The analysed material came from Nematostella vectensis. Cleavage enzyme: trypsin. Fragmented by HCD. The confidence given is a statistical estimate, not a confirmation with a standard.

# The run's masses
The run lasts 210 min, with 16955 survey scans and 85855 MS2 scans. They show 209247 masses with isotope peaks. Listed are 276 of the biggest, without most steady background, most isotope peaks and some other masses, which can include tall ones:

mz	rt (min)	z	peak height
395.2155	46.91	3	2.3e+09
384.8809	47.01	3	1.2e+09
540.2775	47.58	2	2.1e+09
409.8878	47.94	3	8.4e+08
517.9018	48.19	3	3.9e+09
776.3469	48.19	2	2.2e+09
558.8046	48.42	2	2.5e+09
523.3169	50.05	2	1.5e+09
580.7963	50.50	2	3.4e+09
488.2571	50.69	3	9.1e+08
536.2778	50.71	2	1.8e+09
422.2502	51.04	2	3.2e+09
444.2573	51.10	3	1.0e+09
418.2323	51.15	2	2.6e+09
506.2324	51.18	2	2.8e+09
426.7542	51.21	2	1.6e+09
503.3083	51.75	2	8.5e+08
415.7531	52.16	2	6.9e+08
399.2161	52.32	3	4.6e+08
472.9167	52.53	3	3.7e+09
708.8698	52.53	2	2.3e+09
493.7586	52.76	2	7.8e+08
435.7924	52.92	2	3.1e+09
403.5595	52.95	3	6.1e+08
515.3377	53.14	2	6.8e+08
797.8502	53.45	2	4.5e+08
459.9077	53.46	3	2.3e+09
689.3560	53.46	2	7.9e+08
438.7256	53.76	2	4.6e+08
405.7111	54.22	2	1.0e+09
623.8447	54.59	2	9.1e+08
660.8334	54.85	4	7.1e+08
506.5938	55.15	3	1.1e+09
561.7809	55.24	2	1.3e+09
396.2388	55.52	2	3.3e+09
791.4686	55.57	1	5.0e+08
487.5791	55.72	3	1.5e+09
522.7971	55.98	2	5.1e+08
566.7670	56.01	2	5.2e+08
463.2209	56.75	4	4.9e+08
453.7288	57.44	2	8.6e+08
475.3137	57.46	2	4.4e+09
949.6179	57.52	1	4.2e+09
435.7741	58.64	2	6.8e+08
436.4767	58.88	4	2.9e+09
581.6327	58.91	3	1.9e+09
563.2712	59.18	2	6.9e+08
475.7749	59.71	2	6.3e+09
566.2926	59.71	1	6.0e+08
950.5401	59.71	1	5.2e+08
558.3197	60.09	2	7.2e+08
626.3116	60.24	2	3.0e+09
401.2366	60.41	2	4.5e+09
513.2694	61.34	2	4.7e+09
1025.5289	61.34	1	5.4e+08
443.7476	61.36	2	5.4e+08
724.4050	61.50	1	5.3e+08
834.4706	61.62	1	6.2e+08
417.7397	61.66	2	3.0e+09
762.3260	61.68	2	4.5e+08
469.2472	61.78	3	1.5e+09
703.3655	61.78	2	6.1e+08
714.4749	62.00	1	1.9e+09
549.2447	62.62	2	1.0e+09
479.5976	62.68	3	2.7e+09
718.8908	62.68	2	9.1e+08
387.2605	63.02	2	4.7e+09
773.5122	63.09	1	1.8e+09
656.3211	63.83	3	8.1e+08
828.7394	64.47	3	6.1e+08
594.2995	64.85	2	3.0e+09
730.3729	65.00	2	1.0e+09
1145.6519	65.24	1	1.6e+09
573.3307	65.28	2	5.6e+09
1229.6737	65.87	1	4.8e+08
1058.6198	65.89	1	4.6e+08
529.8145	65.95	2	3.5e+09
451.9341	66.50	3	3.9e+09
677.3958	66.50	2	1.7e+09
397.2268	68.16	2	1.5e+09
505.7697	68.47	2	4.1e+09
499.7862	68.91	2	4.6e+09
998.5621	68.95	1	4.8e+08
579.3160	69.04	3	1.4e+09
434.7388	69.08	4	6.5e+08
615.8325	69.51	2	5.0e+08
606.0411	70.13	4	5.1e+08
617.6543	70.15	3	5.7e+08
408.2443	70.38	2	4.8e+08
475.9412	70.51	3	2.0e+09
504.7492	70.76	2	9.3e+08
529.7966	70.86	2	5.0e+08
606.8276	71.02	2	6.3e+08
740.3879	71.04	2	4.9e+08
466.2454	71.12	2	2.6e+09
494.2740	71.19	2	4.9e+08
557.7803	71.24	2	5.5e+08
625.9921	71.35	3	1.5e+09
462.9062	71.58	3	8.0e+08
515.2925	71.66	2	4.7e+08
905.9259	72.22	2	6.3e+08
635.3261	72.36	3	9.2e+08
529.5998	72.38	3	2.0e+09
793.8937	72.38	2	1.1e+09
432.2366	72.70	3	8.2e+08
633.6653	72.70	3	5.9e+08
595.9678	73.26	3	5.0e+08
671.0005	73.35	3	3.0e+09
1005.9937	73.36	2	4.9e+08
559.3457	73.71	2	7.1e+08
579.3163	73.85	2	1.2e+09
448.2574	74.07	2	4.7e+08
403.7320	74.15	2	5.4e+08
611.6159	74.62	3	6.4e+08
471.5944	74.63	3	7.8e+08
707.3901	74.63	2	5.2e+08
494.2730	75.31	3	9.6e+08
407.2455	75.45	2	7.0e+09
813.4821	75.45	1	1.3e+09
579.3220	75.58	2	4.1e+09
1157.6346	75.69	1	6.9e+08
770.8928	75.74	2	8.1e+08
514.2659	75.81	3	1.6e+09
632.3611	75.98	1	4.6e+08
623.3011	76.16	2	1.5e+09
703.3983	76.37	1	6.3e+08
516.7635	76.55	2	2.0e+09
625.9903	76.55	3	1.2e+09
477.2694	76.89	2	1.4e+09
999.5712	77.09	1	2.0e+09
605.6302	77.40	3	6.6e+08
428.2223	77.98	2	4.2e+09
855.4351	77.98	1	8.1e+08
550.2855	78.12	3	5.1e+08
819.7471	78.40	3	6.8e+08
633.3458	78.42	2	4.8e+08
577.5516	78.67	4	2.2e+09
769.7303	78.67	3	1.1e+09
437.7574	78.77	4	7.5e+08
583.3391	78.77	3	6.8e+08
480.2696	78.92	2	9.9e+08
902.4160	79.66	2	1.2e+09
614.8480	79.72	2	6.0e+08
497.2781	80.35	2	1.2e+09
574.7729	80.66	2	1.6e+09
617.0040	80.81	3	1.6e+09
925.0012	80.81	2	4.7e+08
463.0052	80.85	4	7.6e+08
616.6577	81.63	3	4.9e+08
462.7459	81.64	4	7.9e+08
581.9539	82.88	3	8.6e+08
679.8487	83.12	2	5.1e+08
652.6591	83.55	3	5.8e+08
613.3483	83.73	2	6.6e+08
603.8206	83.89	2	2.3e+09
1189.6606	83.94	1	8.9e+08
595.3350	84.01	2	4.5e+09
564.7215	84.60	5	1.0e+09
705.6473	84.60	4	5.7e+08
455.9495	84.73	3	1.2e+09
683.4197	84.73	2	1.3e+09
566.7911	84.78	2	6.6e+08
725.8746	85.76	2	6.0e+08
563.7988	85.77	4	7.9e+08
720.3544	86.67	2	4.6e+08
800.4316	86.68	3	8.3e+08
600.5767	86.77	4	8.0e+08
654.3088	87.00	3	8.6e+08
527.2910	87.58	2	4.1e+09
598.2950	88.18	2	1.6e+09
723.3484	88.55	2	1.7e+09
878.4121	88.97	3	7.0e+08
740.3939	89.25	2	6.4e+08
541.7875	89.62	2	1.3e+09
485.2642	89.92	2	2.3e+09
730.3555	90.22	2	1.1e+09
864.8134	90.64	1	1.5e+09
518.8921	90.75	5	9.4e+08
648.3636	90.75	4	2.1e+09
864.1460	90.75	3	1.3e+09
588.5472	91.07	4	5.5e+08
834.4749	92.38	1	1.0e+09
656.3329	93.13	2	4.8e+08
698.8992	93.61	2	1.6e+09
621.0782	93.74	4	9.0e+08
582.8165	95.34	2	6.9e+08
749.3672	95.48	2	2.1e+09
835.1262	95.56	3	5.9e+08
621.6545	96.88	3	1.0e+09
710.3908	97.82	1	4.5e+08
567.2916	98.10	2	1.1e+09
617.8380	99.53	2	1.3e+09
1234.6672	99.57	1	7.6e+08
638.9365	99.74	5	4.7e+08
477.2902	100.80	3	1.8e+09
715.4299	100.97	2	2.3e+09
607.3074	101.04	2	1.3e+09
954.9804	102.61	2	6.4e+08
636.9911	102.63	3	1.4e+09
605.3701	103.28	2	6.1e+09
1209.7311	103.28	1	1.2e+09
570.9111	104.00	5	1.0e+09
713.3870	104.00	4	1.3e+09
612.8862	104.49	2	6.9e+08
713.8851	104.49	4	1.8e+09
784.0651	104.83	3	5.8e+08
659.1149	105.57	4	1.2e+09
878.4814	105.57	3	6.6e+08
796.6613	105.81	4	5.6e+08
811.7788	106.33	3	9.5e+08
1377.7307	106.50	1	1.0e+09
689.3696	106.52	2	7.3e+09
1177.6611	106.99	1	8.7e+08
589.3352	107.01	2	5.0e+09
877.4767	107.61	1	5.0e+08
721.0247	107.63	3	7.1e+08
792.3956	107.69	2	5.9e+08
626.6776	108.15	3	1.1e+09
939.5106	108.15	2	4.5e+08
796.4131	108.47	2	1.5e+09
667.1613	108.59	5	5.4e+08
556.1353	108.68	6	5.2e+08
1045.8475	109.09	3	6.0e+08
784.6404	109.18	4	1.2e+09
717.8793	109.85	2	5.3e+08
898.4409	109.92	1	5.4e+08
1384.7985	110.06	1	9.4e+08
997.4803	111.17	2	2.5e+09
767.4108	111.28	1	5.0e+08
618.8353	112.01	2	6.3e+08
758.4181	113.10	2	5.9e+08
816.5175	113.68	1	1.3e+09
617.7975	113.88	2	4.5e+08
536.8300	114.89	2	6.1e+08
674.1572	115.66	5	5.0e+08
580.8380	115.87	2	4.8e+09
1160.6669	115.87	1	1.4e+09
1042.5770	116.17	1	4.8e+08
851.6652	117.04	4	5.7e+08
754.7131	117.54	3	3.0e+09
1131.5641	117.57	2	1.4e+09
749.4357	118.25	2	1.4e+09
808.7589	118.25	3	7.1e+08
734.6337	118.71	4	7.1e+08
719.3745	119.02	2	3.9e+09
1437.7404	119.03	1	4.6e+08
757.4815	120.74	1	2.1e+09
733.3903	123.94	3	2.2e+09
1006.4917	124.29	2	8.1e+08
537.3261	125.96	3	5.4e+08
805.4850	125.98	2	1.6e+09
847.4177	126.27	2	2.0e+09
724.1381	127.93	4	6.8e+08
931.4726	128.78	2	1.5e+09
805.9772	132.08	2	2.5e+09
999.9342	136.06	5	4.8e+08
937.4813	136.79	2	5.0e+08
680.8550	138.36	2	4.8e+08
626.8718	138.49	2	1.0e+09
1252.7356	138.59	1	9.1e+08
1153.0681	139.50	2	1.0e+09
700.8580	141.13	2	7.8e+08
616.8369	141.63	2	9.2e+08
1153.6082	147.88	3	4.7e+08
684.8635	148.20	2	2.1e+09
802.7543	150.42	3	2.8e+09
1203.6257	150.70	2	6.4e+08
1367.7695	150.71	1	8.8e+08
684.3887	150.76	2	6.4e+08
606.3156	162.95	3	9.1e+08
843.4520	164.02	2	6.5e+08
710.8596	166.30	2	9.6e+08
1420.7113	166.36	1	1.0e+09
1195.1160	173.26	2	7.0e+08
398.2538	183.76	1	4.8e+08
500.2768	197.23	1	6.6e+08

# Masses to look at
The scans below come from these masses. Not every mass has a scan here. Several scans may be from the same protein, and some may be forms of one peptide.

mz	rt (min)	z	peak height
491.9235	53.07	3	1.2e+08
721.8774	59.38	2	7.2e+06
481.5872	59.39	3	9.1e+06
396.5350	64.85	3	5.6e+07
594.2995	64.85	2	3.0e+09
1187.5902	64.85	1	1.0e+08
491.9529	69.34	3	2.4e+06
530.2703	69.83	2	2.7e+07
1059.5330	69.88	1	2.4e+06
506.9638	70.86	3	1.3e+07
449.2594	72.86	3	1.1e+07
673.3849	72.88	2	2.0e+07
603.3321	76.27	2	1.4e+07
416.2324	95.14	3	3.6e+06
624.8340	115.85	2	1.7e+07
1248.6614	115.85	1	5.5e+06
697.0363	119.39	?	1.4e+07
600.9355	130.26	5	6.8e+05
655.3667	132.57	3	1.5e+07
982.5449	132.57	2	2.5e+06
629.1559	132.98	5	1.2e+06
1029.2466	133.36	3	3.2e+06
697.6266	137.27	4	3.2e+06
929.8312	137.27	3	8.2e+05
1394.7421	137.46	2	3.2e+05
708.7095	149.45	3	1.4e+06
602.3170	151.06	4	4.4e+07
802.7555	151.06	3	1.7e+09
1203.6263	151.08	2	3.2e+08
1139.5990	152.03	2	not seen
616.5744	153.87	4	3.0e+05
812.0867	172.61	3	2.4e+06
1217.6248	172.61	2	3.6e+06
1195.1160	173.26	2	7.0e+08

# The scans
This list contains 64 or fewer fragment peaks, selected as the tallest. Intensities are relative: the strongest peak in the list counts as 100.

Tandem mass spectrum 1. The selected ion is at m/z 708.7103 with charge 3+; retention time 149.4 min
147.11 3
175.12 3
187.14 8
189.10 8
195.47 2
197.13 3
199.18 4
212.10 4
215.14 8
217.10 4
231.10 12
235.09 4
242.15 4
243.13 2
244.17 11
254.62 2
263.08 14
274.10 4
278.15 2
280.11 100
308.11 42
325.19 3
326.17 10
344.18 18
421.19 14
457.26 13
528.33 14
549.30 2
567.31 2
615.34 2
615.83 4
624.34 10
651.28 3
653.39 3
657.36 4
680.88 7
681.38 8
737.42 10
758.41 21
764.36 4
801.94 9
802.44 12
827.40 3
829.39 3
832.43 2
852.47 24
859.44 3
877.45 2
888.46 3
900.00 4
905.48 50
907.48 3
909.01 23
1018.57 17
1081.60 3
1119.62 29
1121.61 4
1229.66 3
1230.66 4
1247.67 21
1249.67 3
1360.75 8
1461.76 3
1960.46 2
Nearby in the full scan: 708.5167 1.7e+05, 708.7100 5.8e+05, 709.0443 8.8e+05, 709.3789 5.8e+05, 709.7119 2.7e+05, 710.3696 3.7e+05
Matched peaks:
a2	280.11
y7	905.48
b2	308.11
y9	1119.62
y14++	852.47
y15++	909.01
y6	758.41
y10	1247.67
int(LTE)	344.18
y8	1018.57
y4	528.33
b3	421.19
int(LTEL)	457.26
int(TE)	231.10
y13++ 13C	802.44
y2	244.17
int(LTE-H2O)	326.17
y12++	737.42
y10++	624.34
y13++	801.94
int(LT)	215.14
y11	1360.75
y11++ 13C	681.38
int(LT-CO)	187.14
y11++	680.88
y5	657.36
y10-NH3	1230.66
b6	764.36
y10-NH3++	615.83
int(IQ)	242.15
y15-H2O++	900.00
y7-NH3	888.46
y1	147.11
y10-H2O	1229.66
b7-H2O	859.44
b5	651.28
int(LT-H2O)	197.13
b7	877.45
int(EL)	243.13
y10-H2O++	615.34
Rank 1: C[Carbamidomethyl]FLTELIQTIFTEQRPK
Confidence: 99%
Runners-up: none in contention

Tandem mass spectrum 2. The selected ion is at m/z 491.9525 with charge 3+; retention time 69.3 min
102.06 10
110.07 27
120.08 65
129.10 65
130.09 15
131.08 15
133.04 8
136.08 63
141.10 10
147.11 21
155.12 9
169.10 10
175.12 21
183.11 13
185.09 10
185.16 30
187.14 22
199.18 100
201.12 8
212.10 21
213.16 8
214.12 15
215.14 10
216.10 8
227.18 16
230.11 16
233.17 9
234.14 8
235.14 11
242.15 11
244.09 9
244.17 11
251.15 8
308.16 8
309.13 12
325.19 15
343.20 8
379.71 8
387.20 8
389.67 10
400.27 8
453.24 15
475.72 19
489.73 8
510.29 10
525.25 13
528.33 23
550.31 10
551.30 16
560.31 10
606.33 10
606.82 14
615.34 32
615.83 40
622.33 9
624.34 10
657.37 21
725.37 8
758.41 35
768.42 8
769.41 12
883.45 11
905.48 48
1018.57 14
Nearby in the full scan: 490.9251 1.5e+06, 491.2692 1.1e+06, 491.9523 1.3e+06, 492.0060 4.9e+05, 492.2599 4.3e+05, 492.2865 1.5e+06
Relative to scan 1, the neutral mass is about 650.27 Da lighter. Recurring here: that scan's y1, y2, y4, y5, y6, y7, y8 and y10++. Shifted by that mass: that scan's b7 to 227.18 (b2 here).
Matched peaks:
a2	199.18
Imm-F	120.08
y1-H2O	129.10
y7	905.48
y10-NH3++	615.83
y6	758.41
y10-H2O++	615.34
y4	528.33
int(TI-CO)	187.14
y5	657.37
int(QT-H2O)	212.10
y1	147.11
y9-H2O++	551.30
int(QT)	230.11
b2	227.18
y7++	453.24
int(IQT-H2O)	325.19
y1-NH3	130.09
y8	1018.57
int(IQ)	242.15
y2	244.17
y9++	560.31
y10++	624.34
int(TI)	215.14
Imm-E	102.06
y3	400.27
int(IQT)	343.20
y6++	379.71
Rank 1: LIQTIFTEQRPK
Confidence: 99%
Runners-up: none in contention

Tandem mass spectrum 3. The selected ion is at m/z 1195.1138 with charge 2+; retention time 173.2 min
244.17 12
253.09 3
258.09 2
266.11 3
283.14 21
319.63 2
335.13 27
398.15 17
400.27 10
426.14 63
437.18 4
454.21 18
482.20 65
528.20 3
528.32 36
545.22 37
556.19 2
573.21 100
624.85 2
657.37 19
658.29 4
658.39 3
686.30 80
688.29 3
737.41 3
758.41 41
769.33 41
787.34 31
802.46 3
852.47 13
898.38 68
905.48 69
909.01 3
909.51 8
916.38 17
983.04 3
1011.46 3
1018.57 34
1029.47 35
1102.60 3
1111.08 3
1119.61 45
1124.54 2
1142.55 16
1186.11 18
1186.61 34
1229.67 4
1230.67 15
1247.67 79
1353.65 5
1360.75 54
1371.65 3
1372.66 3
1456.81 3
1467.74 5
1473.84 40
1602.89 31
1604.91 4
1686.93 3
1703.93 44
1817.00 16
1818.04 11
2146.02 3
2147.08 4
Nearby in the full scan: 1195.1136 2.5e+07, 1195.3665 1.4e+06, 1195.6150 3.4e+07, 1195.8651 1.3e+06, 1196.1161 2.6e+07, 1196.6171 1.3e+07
Relative to scan 1, this peptide measures about 265.10 Da heavier. The peaks in common include scan 1's y6, y7, y8, y9, y10, y11, y14++ and y15++. Moved by the same mass: scan 1's b2 to 573.21 (b5 here), b3 to 686.30 (b6 here), b5 to 916.38 (b8 here), b6 to 1029.47 (b9 here), b7 to 1142.55 (b10 here).
Matched peaks:
b5	573.21
b6	686.30
y10	1247.67
y7	905.48
b8-H2O	898.38
b4	426.14
y11	1360.75
y9	1119.61
y14	1703.93
b7-H2O	769.33
y6	758.41
y12	1473.84
a5	545.22
y4	528.32
b9	1029.47
y8	1018.57
precursor-NH3++	1186.61
b7	787.34
y13	1602.89
y5	657.37
precursor-H2O++	1186.11
b8	916.38
a4	398.15
y15	1817.00
b10	1142.55
y14++	852.47
y2	244.17
y3	400.27
b12-H2O	1353.65
y10-H2O	1229.67
y15++	909.01
b9-H2O	1011.46
y18++	1111.08
y12-NH3	1456.81
b12 13C	1372.66
b3	266.11
b12	1371.65
y9-NH3	1102.60
b10-H2O	1124.54
b5-NH3	556.19
int(PC[Carbamidomethyl])	258.09
Rank 1: [Gln->pyro-Glu]-QGPC[Carbamidomethyl]FLTELIQTIFTEQRPK
Confidence: 99%
Runners-up: none in contention

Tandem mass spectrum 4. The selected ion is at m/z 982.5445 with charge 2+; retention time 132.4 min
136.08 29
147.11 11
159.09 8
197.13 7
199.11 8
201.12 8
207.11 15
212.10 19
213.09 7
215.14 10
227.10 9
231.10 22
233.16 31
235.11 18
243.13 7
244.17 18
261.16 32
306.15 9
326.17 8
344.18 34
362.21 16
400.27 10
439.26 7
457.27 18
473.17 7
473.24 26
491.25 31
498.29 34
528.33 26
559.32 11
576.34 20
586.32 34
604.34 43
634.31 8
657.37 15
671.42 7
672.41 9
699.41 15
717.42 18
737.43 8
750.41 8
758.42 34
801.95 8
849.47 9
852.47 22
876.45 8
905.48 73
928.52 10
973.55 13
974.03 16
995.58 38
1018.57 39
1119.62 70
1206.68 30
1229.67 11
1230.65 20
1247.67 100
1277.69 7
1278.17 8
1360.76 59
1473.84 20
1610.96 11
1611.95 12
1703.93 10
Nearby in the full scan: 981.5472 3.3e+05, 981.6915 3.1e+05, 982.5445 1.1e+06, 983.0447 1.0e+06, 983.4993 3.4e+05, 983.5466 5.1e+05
Against scan 1, this peptide measures about 160.03 Da lighter. The peaks in common include that scan's y7, y8, y9, y10, y11, y12++, y13++ and y14++. Moved by the same mass: scan 1's b3 to 261.16 (b2 here), b5 to 491.25 (b4 here), b6 to 604.34 (b5 here), b7 to 717.42 (b6 here).
Matched peaks:
y10	1247.67
y7	905.48
y9	1119.62
y11	1360.76
b5	604.34
y8	1018.57
int(LTE)	344.18
b5-H2O	586.32
y6	758.42
b2	261.16
b4	491.25
a2	233.16
b10	1206.68
b4-H2O	473.24
y4	528.33
y14++	852.47
int(TE)	231.10
a5	576.34
y10-NH3	1230.65
y12	1473.84
y2	244.17
b6	717.42
b3	362.21
precursor-NH3++	974.03
y5	657.37
b6-H2O	699.41
precursor-H2O++	973.55
y10-H2O	1229.67
y1	147.11
y14	1703.93
int(LT)	215.14
y3	400.27
b8-H2O	928.52
int(LTE-H2O)	326.17
y13++	801.95
y12++	737.43
int(EL)	243.13
int(TE-H2O)	213.09
int(LT-H2O)	197.13
Rank 1: FLTELIQTIFTEQRPK
Confidence: 99%
Runners-up: none in contention

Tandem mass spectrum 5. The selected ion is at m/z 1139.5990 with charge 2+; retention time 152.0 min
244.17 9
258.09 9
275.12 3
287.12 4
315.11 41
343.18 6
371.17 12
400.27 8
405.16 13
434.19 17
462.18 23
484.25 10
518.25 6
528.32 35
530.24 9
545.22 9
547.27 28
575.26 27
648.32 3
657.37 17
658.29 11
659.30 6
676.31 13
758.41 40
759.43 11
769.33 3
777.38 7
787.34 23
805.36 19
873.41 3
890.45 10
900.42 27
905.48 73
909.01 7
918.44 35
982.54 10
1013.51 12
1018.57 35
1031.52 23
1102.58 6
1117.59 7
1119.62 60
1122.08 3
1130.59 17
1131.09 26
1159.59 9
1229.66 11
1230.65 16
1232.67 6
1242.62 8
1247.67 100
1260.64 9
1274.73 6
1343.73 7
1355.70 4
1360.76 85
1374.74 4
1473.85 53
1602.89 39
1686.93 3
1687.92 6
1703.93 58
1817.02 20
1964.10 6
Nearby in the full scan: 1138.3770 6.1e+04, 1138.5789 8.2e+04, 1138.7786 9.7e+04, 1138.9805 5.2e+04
Relative to scan 1, this peptide measures about 154.07 Da heavier. Shared peaks include scan 1's y5, y6, y7, y8, y9, y10, y11 and y15++. Shifted by that mass: that scan's b2 to 462.18 (b4 here), b3 to 575.26 (b5 here), b5 to 805.36 (b7 here), b6 to 918.44 (b8 here), b7 to 1031.52 (b9 here).
Matched peaks:
y10	1247.67
y11	1360.76
y7	905.48
y9	1119.62
y14	1703.93
y12	1473.85
b3	315.11
y6	758.41
y13	1602.89
y8	1018.57
b8	918.44
y4	528.32
a5	547.27
b5	575.26
b8-H2O	900.42
precursor-NH3++	1131.09
b4	462.18
b7-H2O	787.34
b9	1031.52
y15	1817.02
b7	805.36
a4	434.19
y5	657.37
precursor-H2O++	1130.59
y10-NH3	1230.65
b6	676.31
int(PC[Carbamidomethyl]F)	405.16
b9-H2O	1013.51
y10-H2O	1229.66
a8	890.45
y16++	982.54
y2	244.17
int(PC[Carbamidomethyl])	258.09
b11	1260.64
b10	1159.59
y3	400.27
b11-H2O	1242.62
y11-NH3	1343.73
y15++	909.01
y16	1964.10
int(PC[Carbamidomethyl]FL)	518.25
b12-H2O	1355.70
a3	287.12
a6	648.32
Rank 1: GPC[Carbamidomethyl]FLTELIQTIFTEQRPK
Confidence: 99%
Runners-up: none in contention

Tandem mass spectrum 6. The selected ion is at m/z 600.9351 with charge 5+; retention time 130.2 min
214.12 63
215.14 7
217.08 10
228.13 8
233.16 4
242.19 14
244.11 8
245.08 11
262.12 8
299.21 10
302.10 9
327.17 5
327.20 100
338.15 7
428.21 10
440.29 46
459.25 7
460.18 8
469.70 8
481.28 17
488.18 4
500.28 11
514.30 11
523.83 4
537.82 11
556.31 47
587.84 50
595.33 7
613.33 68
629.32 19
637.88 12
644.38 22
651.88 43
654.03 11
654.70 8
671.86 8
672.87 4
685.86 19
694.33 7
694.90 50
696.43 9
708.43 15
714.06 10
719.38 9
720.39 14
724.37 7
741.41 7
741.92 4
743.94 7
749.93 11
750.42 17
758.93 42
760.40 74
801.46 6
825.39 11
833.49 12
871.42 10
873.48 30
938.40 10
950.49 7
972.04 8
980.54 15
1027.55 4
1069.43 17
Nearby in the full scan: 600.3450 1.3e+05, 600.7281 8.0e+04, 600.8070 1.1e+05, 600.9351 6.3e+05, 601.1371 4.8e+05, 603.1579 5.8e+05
Matched peaks:
y11++	694.90
y9++	587.84
y12++	758.93
y10++	644.38
b11++	629.32
b12++	685.86
y12-NH3++	750.42
y12-H2O++	749.93
y8++	514.30
Rank 1: VPKQGPC[Carbamidomethyl]FLTELIQTIFTEQRPKIR at M+1
Confidence: 90%
Runners-up: none in contention

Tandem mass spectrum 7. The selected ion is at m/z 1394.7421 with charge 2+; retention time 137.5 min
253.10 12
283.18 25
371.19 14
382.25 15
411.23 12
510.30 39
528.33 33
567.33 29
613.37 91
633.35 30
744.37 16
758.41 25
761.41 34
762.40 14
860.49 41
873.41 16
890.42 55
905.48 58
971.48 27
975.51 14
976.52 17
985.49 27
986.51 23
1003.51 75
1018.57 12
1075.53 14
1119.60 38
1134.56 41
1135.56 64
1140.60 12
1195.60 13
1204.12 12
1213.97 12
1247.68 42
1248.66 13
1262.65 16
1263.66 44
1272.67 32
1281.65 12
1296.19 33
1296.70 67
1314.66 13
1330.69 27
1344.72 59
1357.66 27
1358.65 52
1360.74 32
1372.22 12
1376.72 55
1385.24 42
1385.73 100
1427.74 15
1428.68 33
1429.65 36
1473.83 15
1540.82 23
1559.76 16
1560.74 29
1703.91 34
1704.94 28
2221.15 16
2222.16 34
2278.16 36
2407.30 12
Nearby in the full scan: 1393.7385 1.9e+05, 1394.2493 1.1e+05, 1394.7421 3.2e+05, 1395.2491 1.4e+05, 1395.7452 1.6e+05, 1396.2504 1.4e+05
Relative to scan 5, the neutral mass is about 510.29 Da heavier. Recurring here: scan 5's y6, y7, y8, y9, y10, y11, y12 and y14.
Matched peaks:
precursor-H2O++	1385.73
y7	905.48
y10	1247.68
y9	1119.60
y19	2278.16
y18 13C	2222.16
y14	1703.91
y4	528.33
y11	1360.74
y6	758.41
y18	2221.15
y12	1473.83
b13-H2O++	762.40
y8	1018.57
Rank 1: VPK[Carboxymethyl]QGPC[Carbamidomethyl]FLTELIQTIFTEQRPK
Confidence: 70%
Runners-up: none in contention

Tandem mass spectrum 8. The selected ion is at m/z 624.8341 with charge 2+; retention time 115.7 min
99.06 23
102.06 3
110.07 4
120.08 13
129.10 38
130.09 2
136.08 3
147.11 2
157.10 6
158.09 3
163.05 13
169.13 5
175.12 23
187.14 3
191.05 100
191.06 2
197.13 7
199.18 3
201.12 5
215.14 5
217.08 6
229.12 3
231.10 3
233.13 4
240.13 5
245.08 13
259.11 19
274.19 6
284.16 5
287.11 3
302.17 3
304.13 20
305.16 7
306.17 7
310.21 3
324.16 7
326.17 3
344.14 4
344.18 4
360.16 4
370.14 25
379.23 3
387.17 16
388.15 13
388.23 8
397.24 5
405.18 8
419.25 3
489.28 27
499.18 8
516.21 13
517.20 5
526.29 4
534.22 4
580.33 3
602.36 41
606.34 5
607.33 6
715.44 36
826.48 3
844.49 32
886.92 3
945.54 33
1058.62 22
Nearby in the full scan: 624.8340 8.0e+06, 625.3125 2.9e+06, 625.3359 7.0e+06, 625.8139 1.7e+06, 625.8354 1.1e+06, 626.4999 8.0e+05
Matched peaks:
b1	191.05
y5	602.36
y6	715.44
y8	945.54
y7	844.49
y4	489.28
y1	175.12
y9	1058.62
b2	304.13
b3-H2O	387.17
b4-H2O	516.21
a1	163.05
y3	388.23
b3	405.18
int(IT-H2O)	197.13
y2	274.19
int(IT)	215.14
b2-CH4SO	240.13
b4	534.22
int(ITE)	344.18
int(TE)	231.10
y7-H2O	826.48
y1-NH3	158.09
int(ITE-H2O)	326.17
Imm-E	102.06
int(IT-CO)	187.14
Rank 1: [Carbamyl]-M[Oxidation]ITEIITNVR
Confidence: 90%
Runners-up: none in contention

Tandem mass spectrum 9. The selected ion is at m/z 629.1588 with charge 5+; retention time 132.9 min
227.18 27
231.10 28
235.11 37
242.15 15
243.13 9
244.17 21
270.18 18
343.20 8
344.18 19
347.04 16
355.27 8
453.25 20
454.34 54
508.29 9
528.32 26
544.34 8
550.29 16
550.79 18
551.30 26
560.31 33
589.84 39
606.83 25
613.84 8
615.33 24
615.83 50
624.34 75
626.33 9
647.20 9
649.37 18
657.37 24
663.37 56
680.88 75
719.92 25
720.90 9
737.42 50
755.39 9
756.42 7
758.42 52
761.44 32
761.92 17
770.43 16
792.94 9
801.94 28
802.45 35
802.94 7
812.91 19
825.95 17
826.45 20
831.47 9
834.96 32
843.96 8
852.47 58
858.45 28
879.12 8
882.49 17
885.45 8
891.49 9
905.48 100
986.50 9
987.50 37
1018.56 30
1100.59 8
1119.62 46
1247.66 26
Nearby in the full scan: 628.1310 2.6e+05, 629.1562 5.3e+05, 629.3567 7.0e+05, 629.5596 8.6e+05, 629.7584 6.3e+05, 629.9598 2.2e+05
Compared with scan 5, the neutral mass is about 863.57 Da heavier. The peaks in common include scan 5's y2, y4, y5, y6, y7, y8, y9 and y10.
Matched peaks:
y7	905.48
y11++	680.88
y10++	624.34
y14++	852.47
b11++	663.37
b4	454.34
y6	758.42
y12++	737.42
y10-NH3++	615.83
y9	1119.62
b10++	589.84
y13++ 13C	802.45
y9++	560.31
b14++	834.96
b13-H2O++	761.44
y8	1018.56
y13++	801.94
int(TE)	231.10
b2	227.18
y10	1247.66
y4	528.32
b12++	719.92
y5	657.37
y10-H2O++	615.33
y2	244.17
y7++	453.25
b14-NH3++	826.45
int(LTE)	344.18
b14-H2O++	825.95
b13-NH3++	761.92
b15-H2O++	882.49
b13++	770.43
int(IQ)	242.15
y13-H2O++	792.94
int(EL)	243.13
b15++	891.49
int(IQT)	343.20
b3	355.27
y14-NH3++	843.96
Rank 1: LLKVPK[Carbamidomethyl]QGPC[Carbamidomethyl]FLTELIQTIFTEQRPK
Confidence: 70%
Runners-up: none in contention

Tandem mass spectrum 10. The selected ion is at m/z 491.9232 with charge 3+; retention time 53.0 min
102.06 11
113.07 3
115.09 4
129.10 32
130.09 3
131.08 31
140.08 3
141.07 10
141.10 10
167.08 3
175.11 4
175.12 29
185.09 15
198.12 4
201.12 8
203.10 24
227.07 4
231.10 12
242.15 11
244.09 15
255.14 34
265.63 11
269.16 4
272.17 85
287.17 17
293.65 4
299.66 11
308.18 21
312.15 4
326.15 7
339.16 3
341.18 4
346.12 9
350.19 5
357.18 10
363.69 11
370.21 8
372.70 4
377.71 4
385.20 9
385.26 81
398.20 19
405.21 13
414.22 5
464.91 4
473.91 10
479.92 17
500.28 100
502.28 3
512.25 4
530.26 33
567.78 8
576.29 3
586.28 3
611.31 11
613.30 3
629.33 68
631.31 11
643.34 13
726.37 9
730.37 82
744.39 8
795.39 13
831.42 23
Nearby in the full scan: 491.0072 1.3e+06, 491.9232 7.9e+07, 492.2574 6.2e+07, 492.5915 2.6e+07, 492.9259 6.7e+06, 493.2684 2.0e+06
Matched peaks:
y4	500.28
y2	272.17
y6	730.37
y3	385.26
y5	629.33
y2-NH3	255.14
b4	530.26
a1	131.08
y1	175.12
int(TT)	203.10
y7	831.42
b3-NH3	398.20
b2	287.17
int(TT-H2O)	185.09
int(QD)	244.09
b5	643.34
int(TE)	231.10
Imm-E	102.06
y5-H2O	611.31
b4++	265.63
b6-H2O++	363.69
y6-NH3++	357.18
b6-H2O	726.37
int(TED)	346.12
b6	744.39
b7-H2O++	414.22
int(TT-CO)	175.11
b6++	372.70
b4-H2O	512.25
b2-H2O	269.16
Rank 1: [Carbamidomethyl]-TKQDLTTEDIPR
Confidence: 50%
Runners-up: TK[Carbamidomethyl]QDLTTEDIPR, probability 25%
The site of the modification is ambiguous.

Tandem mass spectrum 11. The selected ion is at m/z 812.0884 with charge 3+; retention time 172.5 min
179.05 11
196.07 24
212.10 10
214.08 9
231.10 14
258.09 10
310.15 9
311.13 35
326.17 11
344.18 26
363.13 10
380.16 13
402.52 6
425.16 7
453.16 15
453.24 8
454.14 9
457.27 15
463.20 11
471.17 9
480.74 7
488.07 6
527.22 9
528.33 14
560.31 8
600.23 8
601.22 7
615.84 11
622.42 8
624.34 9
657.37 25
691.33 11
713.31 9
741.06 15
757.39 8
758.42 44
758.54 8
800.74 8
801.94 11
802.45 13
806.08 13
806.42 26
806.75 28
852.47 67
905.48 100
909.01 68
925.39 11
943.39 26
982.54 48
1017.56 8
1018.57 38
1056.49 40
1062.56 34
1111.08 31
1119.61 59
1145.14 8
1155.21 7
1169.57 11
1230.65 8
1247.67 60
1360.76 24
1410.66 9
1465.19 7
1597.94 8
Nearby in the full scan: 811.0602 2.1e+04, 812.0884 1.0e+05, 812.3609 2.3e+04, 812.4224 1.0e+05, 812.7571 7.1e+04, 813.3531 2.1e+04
Compared with scan 3, this peptide measures about 45.03 Da heavier. Recurring here: scan 3's y7, y8, y9, y10, y11, y14++, y15++ and y18++. Shifted by that mass: scan 3's b4 to 471.17.
Matched peaks:
y7	905.48
y15++	909.01
y14++	852.47
y10	1247.67
y9	1119.61
y16++	982.54
y6	758.42
b9-H2O	1056.49
y8	1018.57
b3	311.13
y17++	1062.56
y18++	1111.08
b8-H2O	943.39
precursor-NH3+++	806.42
int(LTE)	344.18
y5	657.37
b2-H2O	196.07
y11	1360.76
b4-H2O	453.16
y18+++	741.06
int(LTEL)	457.27
int(TE)	231.10
y4	528.33
y13++ 13C	802.45
precursor-H2O+++	806.08
y13++	801.94
int(LTE-H2O)	326.17
b10-H2O	1169.57
int(PC[Carbamidomethyl])	258.09
b4	471.17
b2	214.08
y10++	624.34
b6-H2O	713.31
b4-NH3	454.14
y9++	560.31
y10-NH3	1230.65
y7++	453.24
b5-H2O	600.23
b5-NH3	601.22
Rank 1: [Formyl]-QGPC[Carbamidomethyl]FLTELIQTIFTEQRPK
Confidence: 70%
Runners-up: none in contention

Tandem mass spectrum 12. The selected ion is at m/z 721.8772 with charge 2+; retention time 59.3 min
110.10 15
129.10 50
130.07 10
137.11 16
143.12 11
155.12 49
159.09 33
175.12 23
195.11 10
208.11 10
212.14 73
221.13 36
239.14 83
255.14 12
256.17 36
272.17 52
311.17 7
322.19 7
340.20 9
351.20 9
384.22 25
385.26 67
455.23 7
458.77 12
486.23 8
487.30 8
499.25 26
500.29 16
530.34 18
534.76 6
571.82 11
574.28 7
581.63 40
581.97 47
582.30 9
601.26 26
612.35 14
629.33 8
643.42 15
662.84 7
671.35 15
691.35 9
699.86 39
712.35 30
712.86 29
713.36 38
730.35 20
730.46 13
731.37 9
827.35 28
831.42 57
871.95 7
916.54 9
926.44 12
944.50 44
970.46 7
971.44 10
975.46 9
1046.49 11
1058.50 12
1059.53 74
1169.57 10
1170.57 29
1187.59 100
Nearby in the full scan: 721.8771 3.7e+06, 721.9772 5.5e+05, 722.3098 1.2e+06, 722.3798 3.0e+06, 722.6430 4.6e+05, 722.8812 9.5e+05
Matched peaks:
y10	1187.59
b2-NH3	239.14
y9	1059.53
y3	385.26
y7	831.42
y2	272.17
y8	944.50
precursor-NH3++	713.36
b2	256.17
y10-NH3	1170.57
b4	499.25
b3	384.22
y1	175.12
y4	500.29
b9	1058.50
y2-NH3	255.14
y10-H2O	1169.57
y5	629.33
Rank 1: [Delta:H(2)C(2)]-TKQDLTTEDIPR
Confidence: 75%
Runners-up: none in contention

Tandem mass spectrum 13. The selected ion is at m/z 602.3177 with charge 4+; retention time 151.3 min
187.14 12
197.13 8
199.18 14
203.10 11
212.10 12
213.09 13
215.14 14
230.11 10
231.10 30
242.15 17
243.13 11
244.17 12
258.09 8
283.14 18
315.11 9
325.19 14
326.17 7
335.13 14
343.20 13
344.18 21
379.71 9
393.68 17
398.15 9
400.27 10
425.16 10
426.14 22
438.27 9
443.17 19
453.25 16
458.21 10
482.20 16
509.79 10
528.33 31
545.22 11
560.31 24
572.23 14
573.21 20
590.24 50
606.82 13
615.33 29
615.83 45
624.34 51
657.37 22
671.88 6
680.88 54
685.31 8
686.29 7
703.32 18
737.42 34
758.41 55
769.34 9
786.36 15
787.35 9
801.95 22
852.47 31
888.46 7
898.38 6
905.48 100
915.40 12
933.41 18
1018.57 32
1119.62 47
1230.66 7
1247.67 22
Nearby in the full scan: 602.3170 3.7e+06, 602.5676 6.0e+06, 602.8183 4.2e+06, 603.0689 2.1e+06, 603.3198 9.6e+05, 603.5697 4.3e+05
Relative to scan 3, this peptide measures about 17.03 Da heavier. The peaks in common include that scan's y4, y5, y6, y7, y8, y9, y10 and y14++. Moved by the same mass: that scan's b3 to 283.14, b4 to 443.17, b5 to 590.24, b6 to 703.32, b8 to 933.41.
Matched peaks:
y7	905.48
y6	758.41
y11++	680.88
y10++	624.34
b5	590.24
y9	1119.62
y10-NH3++	615.83
y12++	737.42
y8	1018.57
y14++	852.47
y4	528.33
int(TE)	231.10
y10-H2O++	615.33
y9++	560.31
b4-NH3	426.14
y5	657.37
y10	1247.67
y13++	801.95
int(LTE)	344.18
b5-NH3	573.21
b4	443.17
b8	933.41
b6	703.32
b3	283.14
int(IQ)	242.15
y7++	453.25
b7-H2O	786.36
int(IQT-H2O)	325.19
int(LT)	215.14
b5-H2O	572.23
int(IQT)	343.20
int(TE-H2O)	213.09
y2	244.17
b8-H2O	915.40
int(LT-CO)	187.14
int(QT-H2O)	212.10
int(TE-CO)	203.10
int(EL)	243.13
b4-H2O	425.16
int(QT)	230.11
y3	400.27
y8++	509.79
int(GPC[Carbamidomethyl])	315.11
y6++	379.71
b6-H2O	685.31
int(PC[Carbamidomethyl])	258.09
int(LT-H2O)	197.13
y7-NH3	888.46
y11-H2O++	671.88
Rank 1: QGPC[Carbamidomethyl]FLTELIQTIFTEQRPK
Confidence: 99%
Runners-up: none in contention

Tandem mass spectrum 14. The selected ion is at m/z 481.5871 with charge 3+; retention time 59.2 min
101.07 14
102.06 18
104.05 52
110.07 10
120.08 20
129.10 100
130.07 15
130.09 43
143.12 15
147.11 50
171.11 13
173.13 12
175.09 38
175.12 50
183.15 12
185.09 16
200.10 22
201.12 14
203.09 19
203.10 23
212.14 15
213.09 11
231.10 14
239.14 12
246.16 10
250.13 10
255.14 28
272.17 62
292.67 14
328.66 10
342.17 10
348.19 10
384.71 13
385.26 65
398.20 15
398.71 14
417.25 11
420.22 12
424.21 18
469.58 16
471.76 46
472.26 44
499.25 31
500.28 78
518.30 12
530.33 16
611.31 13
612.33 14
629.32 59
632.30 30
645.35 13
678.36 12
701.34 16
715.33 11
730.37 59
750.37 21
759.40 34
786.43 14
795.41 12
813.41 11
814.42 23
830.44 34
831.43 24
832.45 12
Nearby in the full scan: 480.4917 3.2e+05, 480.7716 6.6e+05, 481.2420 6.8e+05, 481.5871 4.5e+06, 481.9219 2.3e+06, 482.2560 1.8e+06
Matched peaks:
y4	500.28
y3	385.26
y2	272.17
y5	629.32
y6	730.37
y1	175.12
b4	499.25
y2-NH3	255.14
y7	831.43
Imm-E	102.06
Imm-Q	101.07
b7-H2O++	398.71
b5	612.33
y5-H2O	611.31
b2-NH3	239.14
y7-H2O	813.41
b4++	250.13
b6-H2O++	348.19
Rank 1: [Delta:H(2)C(2)]-TKQDLTTEDIPR
Confidence: 80%
Runners-up: none in contention

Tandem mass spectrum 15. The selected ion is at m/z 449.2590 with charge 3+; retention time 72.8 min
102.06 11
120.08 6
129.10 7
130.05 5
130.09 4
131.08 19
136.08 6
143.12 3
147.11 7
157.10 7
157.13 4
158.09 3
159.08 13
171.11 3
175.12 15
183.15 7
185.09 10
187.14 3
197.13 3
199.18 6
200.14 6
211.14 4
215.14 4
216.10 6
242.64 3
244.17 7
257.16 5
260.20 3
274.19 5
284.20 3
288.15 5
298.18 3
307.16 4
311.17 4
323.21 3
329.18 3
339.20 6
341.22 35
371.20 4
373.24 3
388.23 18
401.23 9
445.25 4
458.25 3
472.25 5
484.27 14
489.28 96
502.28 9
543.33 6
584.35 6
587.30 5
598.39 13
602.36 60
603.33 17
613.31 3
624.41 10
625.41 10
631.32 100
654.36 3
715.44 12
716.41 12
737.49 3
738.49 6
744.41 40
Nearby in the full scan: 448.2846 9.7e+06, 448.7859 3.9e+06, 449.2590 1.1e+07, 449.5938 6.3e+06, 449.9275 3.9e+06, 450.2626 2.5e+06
Compared with scan 8, this peptide measures about 97.10 Da heavier. The peaks in common include scan 8's y1, y2, y3, y4, y5 and y6. Moved by the same mass: scan 8's b1 to 288.15 (b2 here), b2 to 401.23 (b3 here), b3 to 502.28 (b4 here), b4 to 631.32 (b5 here).
Matched peaks:
b5	631.32
y4	489.28
y5	602.36
b6	744.41
y3	388.23
a5	603.33
y1	175.12
b4-H2O	484.27
y6	715.44
a6	716.41
Imm-E	102.06
b3	401.23
b4	502.28
int(TN)	216.10
y5-H2O	584.35
y2-NH3	257.16
y2	274.19
b2	288.15
y4-NH3	472.25
y3-NH3	371.20
int(ITN-H2O)	311.17
int(IT)	215.14
b5-H2O++	307.16
a3	373.24
int(IT-H2O)	197.13
int(IT-CO)	187.14
b5-H2O	613.31
y1-NH3	158.09
int(ITN)	329.18
b4-H2O++	242.64
Rank 1: RMITEIITNVR
Confidence: 99%
Runners-up: none in contention

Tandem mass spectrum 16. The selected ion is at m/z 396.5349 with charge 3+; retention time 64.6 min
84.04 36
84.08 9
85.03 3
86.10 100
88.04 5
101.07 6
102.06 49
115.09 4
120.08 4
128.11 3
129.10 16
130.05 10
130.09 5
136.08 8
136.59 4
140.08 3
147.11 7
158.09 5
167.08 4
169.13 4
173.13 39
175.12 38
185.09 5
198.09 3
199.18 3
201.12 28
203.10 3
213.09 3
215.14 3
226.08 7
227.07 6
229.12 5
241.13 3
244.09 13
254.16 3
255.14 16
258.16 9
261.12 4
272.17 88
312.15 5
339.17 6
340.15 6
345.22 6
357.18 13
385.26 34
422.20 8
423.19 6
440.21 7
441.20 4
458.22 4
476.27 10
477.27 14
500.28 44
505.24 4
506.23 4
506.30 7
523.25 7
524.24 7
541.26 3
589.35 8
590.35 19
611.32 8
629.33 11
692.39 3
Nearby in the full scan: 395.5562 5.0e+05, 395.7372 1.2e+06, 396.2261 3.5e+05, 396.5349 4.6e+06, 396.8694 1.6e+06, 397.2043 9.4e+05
Matched peaks:
Imm-L/I	86.10
y2	272.17
Imm-E	102.06
y4	500.28
y1	175.12
Imm-E-H2O	84.04
y3	385.26
int(DL-CO)	201.12
y2-NH3	255.14
b2	244.09
b3	357.18
y5	629.33
y5-H2O	611.32
b4-H2O	440.21
b2-H2O	226.08
b3-NH3	340.15
a1	101.07
b2-NH3	227.07
b3-H2O	339.17
int(DL)	229.12
int(TT-H2O)	185.09
y1-NH3	158.09
Imm-D	88.04
b4-NH3	441.20
b4	458.22
y2++	136.59
int(TT)	203.10
b5-H2O	541.26
y2-H2O	254.16
int(LT)	215.14
Rank 1: QDLTTEDIPR
Confidence: 99%
Runners-up: none in contention

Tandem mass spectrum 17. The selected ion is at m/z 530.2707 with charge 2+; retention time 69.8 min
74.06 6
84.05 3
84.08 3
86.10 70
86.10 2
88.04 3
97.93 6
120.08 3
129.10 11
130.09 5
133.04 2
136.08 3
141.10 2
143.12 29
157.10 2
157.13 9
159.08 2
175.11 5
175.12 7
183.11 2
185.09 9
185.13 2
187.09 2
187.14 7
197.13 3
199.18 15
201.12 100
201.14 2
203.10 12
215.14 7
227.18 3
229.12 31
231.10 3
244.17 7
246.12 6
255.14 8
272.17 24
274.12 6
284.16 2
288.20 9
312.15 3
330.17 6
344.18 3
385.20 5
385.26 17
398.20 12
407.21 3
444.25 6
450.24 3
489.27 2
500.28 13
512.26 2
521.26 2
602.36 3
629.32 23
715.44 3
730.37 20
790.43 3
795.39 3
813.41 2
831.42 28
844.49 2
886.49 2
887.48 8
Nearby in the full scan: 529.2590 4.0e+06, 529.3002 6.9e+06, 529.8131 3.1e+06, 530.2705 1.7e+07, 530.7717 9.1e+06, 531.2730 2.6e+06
Compared with scan 16, the neutral mass is about 128.06 Da lighter. The peaks in common include that scan's y1, y2, y3, y4 and y5. Shifted by that mass: that scan's b3 to 229.12 (b2 here), b4 to 330.17 (b3 here).
Matched peaks:
a2	201.12
Imm-L/I	86.10
b2	229.12
y7	831.42
y2	272.17
y5	629.32
y6	730.37
y3	385.26
y4	500.28
int(TT)	203.10
int(TT-H2O)	185.09
y2-NH3	255.14
int(LT-CO)	187.14
int(LT)	215.14
y1	175.12
b3	330.17
Imm-T	74.06
int(TT-CO)	175.11
Imm-E-H2O	84.05
int(LT-H2O)	197.13
a1	88.04
int(TE)	231.10
b3-H2O	312.15
y7-H2O++	407.21
y7-H2O	813.41
precursor-H2O++	521.26
Rank 1: DLTTEDIPR
Confidence: 99%
Runners-up: none in contention

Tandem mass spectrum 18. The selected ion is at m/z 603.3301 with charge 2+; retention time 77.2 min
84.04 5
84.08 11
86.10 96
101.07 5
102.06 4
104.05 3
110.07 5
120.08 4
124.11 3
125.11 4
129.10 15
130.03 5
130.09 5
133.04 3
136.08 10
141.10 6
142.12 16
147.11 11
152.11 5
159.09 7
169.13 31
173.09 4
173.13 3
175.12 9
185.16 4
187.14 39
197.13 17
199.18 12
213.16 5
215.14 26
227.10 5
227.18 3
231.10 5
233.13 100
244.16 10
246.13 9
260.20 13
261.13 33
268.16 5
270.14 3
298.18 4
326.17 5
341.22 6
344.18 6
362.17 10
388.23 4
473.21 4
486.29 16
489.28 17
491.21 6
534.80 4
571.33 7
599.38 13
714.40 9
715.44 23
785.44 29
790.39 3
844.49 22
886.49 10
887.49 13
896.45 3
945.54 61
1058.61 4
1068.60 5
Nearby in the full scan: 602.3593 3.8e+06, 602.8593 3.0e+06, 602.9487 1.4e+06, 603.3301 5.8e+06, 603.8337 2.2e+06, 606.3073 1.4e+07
Relative to scan 8, this peptide measures about 43.01 Da lighter. Shared peaks include that scan's y1, y3, y4, y6, y7 and y8. Shifted by that mass: that scan's b2 to 261.13, b3 to 362.17, b4 to 491.21.
Matched peaks:
a2	233.13
Imm-L/I	86.10
y8	945.54
int(IT-CO)	187.14
b2	261.13
int(IT)	215.14
y6	715.44
y7	844.49
b2-CH4SO	197.13
y4	489.28
int(II-CO)	199.18
b3	362.17
y1	175.12
precursor-CH4SO++	571.33
b4	491.21
int(ITE)	344.18
int(TE)	231.10
int(ITE-H2O)	326.17
Imm-E-H2O	84.04
b3-CH4SO	298.18
Imm-E	102.06
y3	388.23
b4-H2O	473.21
int(II)	227.18
Imm-M	104.05
Rank 1: M[Oxidation]ITEIITNVR
Confidence: 99%
Runners-up: none in contention

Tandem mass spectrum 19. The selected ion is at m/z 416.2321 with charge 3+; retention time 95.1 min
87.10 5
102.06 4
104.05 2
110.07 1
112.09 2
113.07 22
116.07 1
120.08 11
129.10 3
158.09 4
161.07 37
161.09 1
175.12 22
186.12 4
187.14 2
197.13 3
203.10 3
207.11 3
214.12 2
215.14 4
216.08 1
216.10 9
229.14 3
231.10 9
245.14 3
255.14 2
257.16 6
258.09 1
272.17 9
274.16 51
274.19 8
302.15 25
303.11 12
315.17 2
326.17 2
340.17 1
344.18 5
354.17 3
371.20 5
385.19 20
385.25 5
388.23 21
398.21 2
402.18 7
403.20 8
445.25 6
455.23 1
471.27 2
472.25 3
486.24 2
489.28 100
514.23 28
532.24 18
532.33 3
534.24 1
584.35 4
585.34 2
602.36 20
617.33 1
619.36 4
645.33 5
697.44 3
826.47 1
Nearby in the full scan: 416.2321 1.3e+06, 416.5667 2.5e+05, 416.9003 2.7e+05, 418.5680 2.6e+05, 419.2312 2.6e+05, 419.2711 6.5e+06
Against scan 18, this peptide measures about 41.03 Da heavier. Shared peaks include scan 18's y1, y3 and y4. Shifted by that mass: that scan's b2 to 302.15, b3 to 403.20, b4 to 532.24.
Matched peaks:
y4	489.28
a2	274.16
a1	161.07
b4-H2O	514.23
b2	302.15
y1	175.12
y3	388.23
y5	602.36
b3-H2O	385.19
b4	532.24
int(TN)	216.10
int(TE)	231.10
y2	274.19
b3	403.20
y2-NH3	257.16
int(ITE)	344.18
y3-NH3	371.20
b5	645.33
y5-H2O	584.35
Imm-E	102.06
int(IT)	215.14
int(NV-CO)	186.12
y1-NH3	158.09
y4++	245.14
y4-NH3	472.25
y6-H2O	697.44
int(TE-CO)	203.10
int(IT-H2O)	197.13
int(IT-CO)	187.14
Imm-R-NH3	112.09
y4-H2O	471.27
Imm-M	104.05
int(TNV)	315.17
int(ITE-H2O)	326.17
int(NV)	214.12
y7-H2O	826.47
a5	617.33
Rank 1: [Carbamidomethyl]-MITEIITNVR
Confidence: 75%
Runners-up: none in contention

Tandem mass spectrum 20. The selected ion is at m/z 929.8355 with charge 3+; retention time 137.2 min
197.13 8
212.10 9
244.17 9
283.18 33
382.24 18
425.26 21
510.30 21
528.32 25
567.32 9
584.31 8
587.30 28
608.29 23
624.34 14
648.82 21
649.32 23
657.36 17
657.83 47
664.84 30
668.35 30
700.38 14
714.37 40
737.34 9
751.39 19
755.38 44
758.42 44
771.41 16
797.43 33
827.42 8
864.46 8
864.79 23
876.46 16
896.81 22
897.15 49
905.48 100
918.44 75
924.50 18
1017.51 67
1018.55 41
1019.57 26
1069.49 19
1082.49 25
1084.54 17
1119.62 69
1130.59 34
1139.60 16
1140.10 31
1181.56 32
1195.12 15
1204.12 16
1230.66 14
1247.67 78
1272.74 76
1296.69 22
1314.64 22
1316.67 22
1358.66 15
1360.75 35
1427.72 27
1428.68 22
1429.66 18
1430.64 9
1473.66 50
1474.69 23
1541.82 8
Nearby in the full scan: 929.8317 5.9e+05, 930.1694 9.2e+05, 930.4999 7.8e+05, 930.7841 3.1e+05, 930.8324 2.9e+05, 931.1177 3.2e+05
Against scan 13, the neutral mass is about 381.24 Da heavier. Shared peaks include scan 13's y4, y5, y6, y7, y8, y9, y10 and y10++. Moved by the same mass: that scan's b6 to 1084.54 (b9 here), b8 to 1314.64 (b11 here).
Matched peaks:
y7	905.48
y10	1247.67
y9	1119.62
y22+++ 13C	897.15
b11++	657.83
y6	758.42
y8	1018.55
b12++	714.37
y11	1360.75
b19++	1130.59
int(PK[Carbamidomethyl])	283.18
y19++ 13C	1140.10
b12	1427.72
y4	528.32
b11-NH3++	649.32
y21+++ 13C	864.79
b11	1314.64
y22+++	896.81
b11-H2O++	648.82
b4	510.30
b3	382.24
y5	657.36
b9	1084.54
b15-H2O++	876.46
y19++	1139.60
y20-NH3++	1195.12
y10-NH3	1230.66
y10++	624.34
y2	244.17
b5	567.32
b10-H2O++	584.31
b2	197.13
y21+++	864.46
Rank 1: VPK[Carbamidomethyl]QGPC[Carbamidomethyl]FLTELIQTIFTEQRPK
Confidence: 85%
Runners-up: none in contention

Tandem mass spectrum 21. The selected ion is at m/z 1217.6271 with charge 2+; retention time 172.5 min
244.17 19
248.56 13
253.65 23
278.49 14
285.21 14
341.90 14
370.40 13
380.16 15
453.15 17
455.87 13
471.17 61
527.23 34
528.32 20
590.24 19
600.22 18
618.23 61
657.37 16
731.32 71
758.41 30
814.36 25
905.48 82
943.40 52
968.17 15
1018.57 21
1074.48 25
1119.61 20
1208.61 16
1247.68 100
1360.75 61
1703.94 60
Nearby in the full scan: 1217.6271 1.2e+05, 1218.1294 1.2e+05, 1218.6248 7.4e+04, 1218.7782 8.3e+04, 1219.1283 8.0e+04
Against scan 13, the neutral mass is about 28.00 Da heavier. Shared peaks include that scan's y2, y4, y5, y6, y7, y8, y9 and y10. Shifted by that mass: that scan's b4 to 471.17, b5 to 618.23, b6 to 731.32.
Matched peaks:
y10	1247.68
y7	905.48
b6	731.32
b5	618.23
b4	471.17
y11	1360.75
y14	1703.94
b8-H2O	943.40
y6	758.41
b7-H2O	814.36
y8	1018.57
y9	1119.61
y4	528.32
a5	590.24
y2	244.17
b5-H2O	600.22
b4-H2O	453.15
precursor-H2O++	1208.61
y5	657.37
Rank 1: [Formyl]-QGPC[Carbamidomethyl]FLTELIQTIFTEQRPK
Confidence: 90%
Runners-up: none in contention

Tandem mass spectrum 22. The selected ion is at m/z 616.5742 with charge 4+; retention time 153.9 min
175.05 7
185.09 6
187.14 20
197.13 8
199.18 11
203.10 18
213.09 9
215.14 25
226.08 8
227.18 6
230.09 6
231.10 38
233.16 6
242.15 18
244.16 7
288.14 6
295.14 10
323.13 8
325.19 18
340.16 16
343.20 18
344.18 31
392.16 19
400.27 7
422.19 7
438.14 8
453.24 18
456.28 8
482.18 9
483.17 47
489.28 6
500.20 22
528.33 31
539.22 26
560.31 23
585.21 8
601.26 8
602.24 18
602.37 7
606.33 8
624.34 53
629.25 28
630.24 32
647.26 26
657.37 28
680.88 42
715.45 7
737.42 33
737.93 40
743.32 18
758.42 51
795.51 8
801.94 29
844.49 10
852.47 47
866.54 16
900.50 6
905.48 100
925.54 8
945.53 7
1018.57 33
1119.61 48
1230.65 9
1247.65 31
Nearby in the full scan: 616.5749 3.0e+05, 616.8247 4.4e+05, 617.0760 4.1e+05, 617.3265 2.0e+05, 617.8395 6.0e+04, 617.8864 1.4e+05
Against scan 13, the neutral mass is about 57.03 Da heavier. The peaks in common include that scan's y8, y9, y9++, y10++, y11++, y12++, y13++ and y14++. Moved by the same mass: scan 13's b3 to 340.16, b5 to 647.26.
Matched peaks:
y7	905.48
y10++	624.34
y6	758.42
y9	1119.61
y14++	852.47
b4-NH3	483.17
y11++	680.88
y12++ 13C	737.93
int(TE)	231.10
y8	1018.57
y12++	737.42
b5-NH3	630.24
y4	528.33
int(LTE)	344.18
y13++	801.94
y5	657.37
b5-H2O	629.25
b5	647.26
int(LT)	215.14
y9++	560.31
int(LT-CO)	187.14
y7++	453.24
b6-NH3	743.32
int(IQ)	242.15
int(IQT)	343.20
int(TE-CO)	203.10
int(IQT-H2O)	325.19
b3	340.16
int(LI-CO)	199.18
b4-H2O	482.18
int(TE-H2O)	213.09
y10-NH3	1230.65
b2-NH3	226.08
int(LIQT)	456.28
int(LT-H2O)	197.13
b3-NH3	323.13
y3	400.27
y2	244.16
y15-NH3++	900.50
int(LI)	227.18
Rank 1: [Carbamidomethyl]-QGPC[Carbamidomethyl]FLTELIQTIFTEQRPK
Confidence: 60%
Runners-up: none in contention

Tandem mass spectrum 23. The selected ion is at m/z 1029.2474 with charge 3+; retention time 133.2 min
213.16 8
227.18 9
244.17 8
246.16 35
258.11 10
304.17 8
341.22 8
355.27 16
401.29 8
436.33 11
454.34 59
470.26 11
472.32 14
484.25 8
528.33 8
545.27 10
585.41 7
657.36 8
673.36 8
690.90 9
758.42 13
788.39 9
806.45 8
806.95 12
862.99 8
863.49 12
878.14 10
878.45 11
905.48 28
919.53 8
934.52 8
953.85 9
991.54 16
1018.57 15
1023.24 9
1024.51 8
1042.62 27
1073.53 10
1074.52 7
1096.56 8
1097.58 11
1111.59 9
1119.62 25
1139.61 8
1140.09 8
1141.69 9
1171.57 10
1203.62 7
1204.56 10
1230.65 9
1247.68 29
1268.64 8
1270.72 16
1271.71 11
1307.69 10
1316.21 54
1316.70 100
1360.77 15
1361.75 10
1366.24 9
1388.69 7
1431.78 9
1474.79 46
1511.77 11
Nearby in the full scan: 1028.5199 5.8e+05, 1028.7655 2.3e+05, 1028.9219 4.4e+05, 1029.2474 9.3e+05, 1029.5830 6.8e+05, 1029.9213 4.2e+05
Matched peaks:
y22++ 13C	1316.70
b4	454.34
y22++	1316.21
y10	1247.68
y7	905.48
y9	1119.62
b3	355.27
y8	1018.57
y11	1360.77
y6	758.42
b15++ 13C	863.49
b14++ 13C	806.95
b4-H2O	436.33
y22-NH3++	1307.69
precursor-NH3+++	1023.24
b2	227.18
y10-NH3	1230.65
b14++	806.45
y2	244.17
y19++	1139.61
b15++	862.99
y5	657.36
b16++	919.53
y4	528.33
y20++	1203.62
Rank 1: LLKVPKQGPC[Carbamidomethyl]FLTELIQTIFTEQRPK at M+1
Confidence: 98%
Runners-up: none in contention

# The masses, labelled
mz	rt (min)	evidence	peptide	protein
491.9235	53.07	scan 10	[Carbamidomethyl]-TKQDLTTEDIPR (uncertain)	Vitellogenin (A7S177), if the peptide is right
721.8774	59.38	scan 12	[Delta:H(2)C(2)]-TKQDLTTEDIPR (uncertain)	Vitellogenin (A7S177), if the peptide is right
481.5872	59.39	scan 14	[Delta:H(2)C(2)]-TKQDLTTEDIPR (uncertain)	Vitellogenin (A7S177), if the peptide is right
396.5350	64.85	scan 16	QDLTTEDIPR	Vitellogenin (A7S177)
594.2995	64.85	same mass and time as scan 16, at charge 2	QDLTTEDIPR	Vitellogenin (A7S177)
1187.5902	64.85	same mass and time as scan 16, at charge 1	QDLTTEDIPR	Vitellogenin (A7S177)
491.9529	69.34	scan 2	LIQTIFTEQRPK	Vitellogenin (A7S177)
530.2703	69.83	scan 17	DLTTEDIPR	Vitellogenin (A7S177)
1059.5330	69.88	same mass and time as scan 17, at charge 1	DLTTEDIPR	Vitellogenin (A7S177)
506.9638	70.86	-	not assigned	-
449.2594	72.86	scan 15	RMITEIITNVR	Vitellogenin (A7S177)
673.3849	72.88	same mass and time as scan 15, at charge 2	RMITEIITNVR	Vitellogenin (A7S177)
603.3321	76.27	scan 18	M[Oxidation]ITEIITNVR	Vitellogenin (A7S177)
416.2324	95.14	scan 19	[Carbamidomethyl]-MITEIITNVR (uncertain)	Vitellogenin (A7S177), if the peptide is right
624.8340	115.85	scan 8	[Carbamyl]-M[Oxidation]ITEIITNVR	Vitellogenin (A7S177)
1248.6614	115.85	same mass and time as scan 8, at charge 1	[Carbamyl]-M[Oxidation]ITEIITNVR	Vitellogenin (A7S177)
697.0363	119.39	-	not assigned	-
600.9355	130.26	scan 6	VPKQGPC[Carbamidomethyl]FLTELIQTIFTEQRPKIR at M+1	Vitellogenin (A7S177)
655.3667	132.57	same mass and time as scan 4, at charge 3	FLTELIQTIFTEQRPK	Vitellogenin (A7S177)
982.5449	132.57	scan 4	FLTELIQTIFTEQRPK	Vitellogenin (A7S177)
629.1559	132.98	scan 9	LLKVPK[Carbamidomethyl]QGPC[Carbamidomethyl]FLTELIQTIFTEQRPK (uncertain)	Vitellogenin (A7S177), if the peptide is right
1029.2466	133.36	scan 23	LLKVPKQGPC[Carbamidomethyl]FLTELIQTIFTEQRPK at M+1	Vitellogenin (A7S177)
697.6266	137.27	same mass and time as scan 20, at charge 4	VPK[Carbamidomethyl]QGPC[Carbamidomethyl]FLTELIQTIFTEQRPK	Vitellogenin (A7S177)
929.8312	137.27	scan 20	VPK[Carbamidomethyl]QGPC[Carbamidomethyl]FLTELIQTIFTEQRPK	Vitellogenin (A7S177)
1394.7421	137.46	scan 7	VPK[Carboxymethyl]QGPC[Carbamidomethyl]FLTELIQTIFTEQRPK (uncertain)	Vitellogenin (A7S177), if the peptide is right
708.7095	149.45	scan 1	C[Carbamidomethyl]FLTELIQTIFTEQRPK	Vitellogenin (A7S177)
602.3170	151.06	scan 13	QGPC[Carbamidomethyl]FLTELIQTIFTEQRPK	Vitellogenin (A7S177)
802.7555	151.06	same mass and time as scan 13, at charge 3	QGPC[Carbamidomethyl]FLTELIQTIFTEQRPK	Vitellogenin (A7S177)
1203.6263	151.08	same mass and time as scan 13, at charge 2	QGPC[Carbamidomethyl]FLTELIQTIFTEQRPK	Vitellogenin (A7S177)
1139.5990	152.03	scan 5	GPC[Carbamidomethyl]FLTELIQTIFTEQRPK	Vitellogenin (A7S177)
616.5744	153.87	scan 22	[Carbamidomethyl]-QGPC[Carbamidomethyl]FLTELIQTIFTEQRPK (uncertain)	Vitellogenin (A7S177), if the peptide is right
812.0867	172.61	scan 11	[Formyl]-QGPC[Carbamidomethyl]FLTELIQTIFTEQRPK (uncertain)	Vitellogenin (A7S177), if the peptide is right
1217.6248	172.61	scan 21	[Formyl]-QGPC[Carbamidomethyl]FLTELIQTIFTEQRPK	Vitellogenin (A7S177)
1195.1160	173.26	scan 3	[Gln->pyro-Glu]-QGPC[Carbamidomethyl]FLTELIQTIFTEQRPK	Vitellogenin (A7S177)

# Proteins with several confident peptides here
- Scans 1, 2, 3, 4, 5, 6, 8, 13, 15, 16, 17, 18, 20, 21 and 23: 12 peptides of Vitellogenin (NEMVEDRAFT_v1g205229, A7S177). These scans cover residues 394-441 of its 1488 residues. Scans 7, 9, 10, 11, 12, 14, 19 and 22 may belong here too.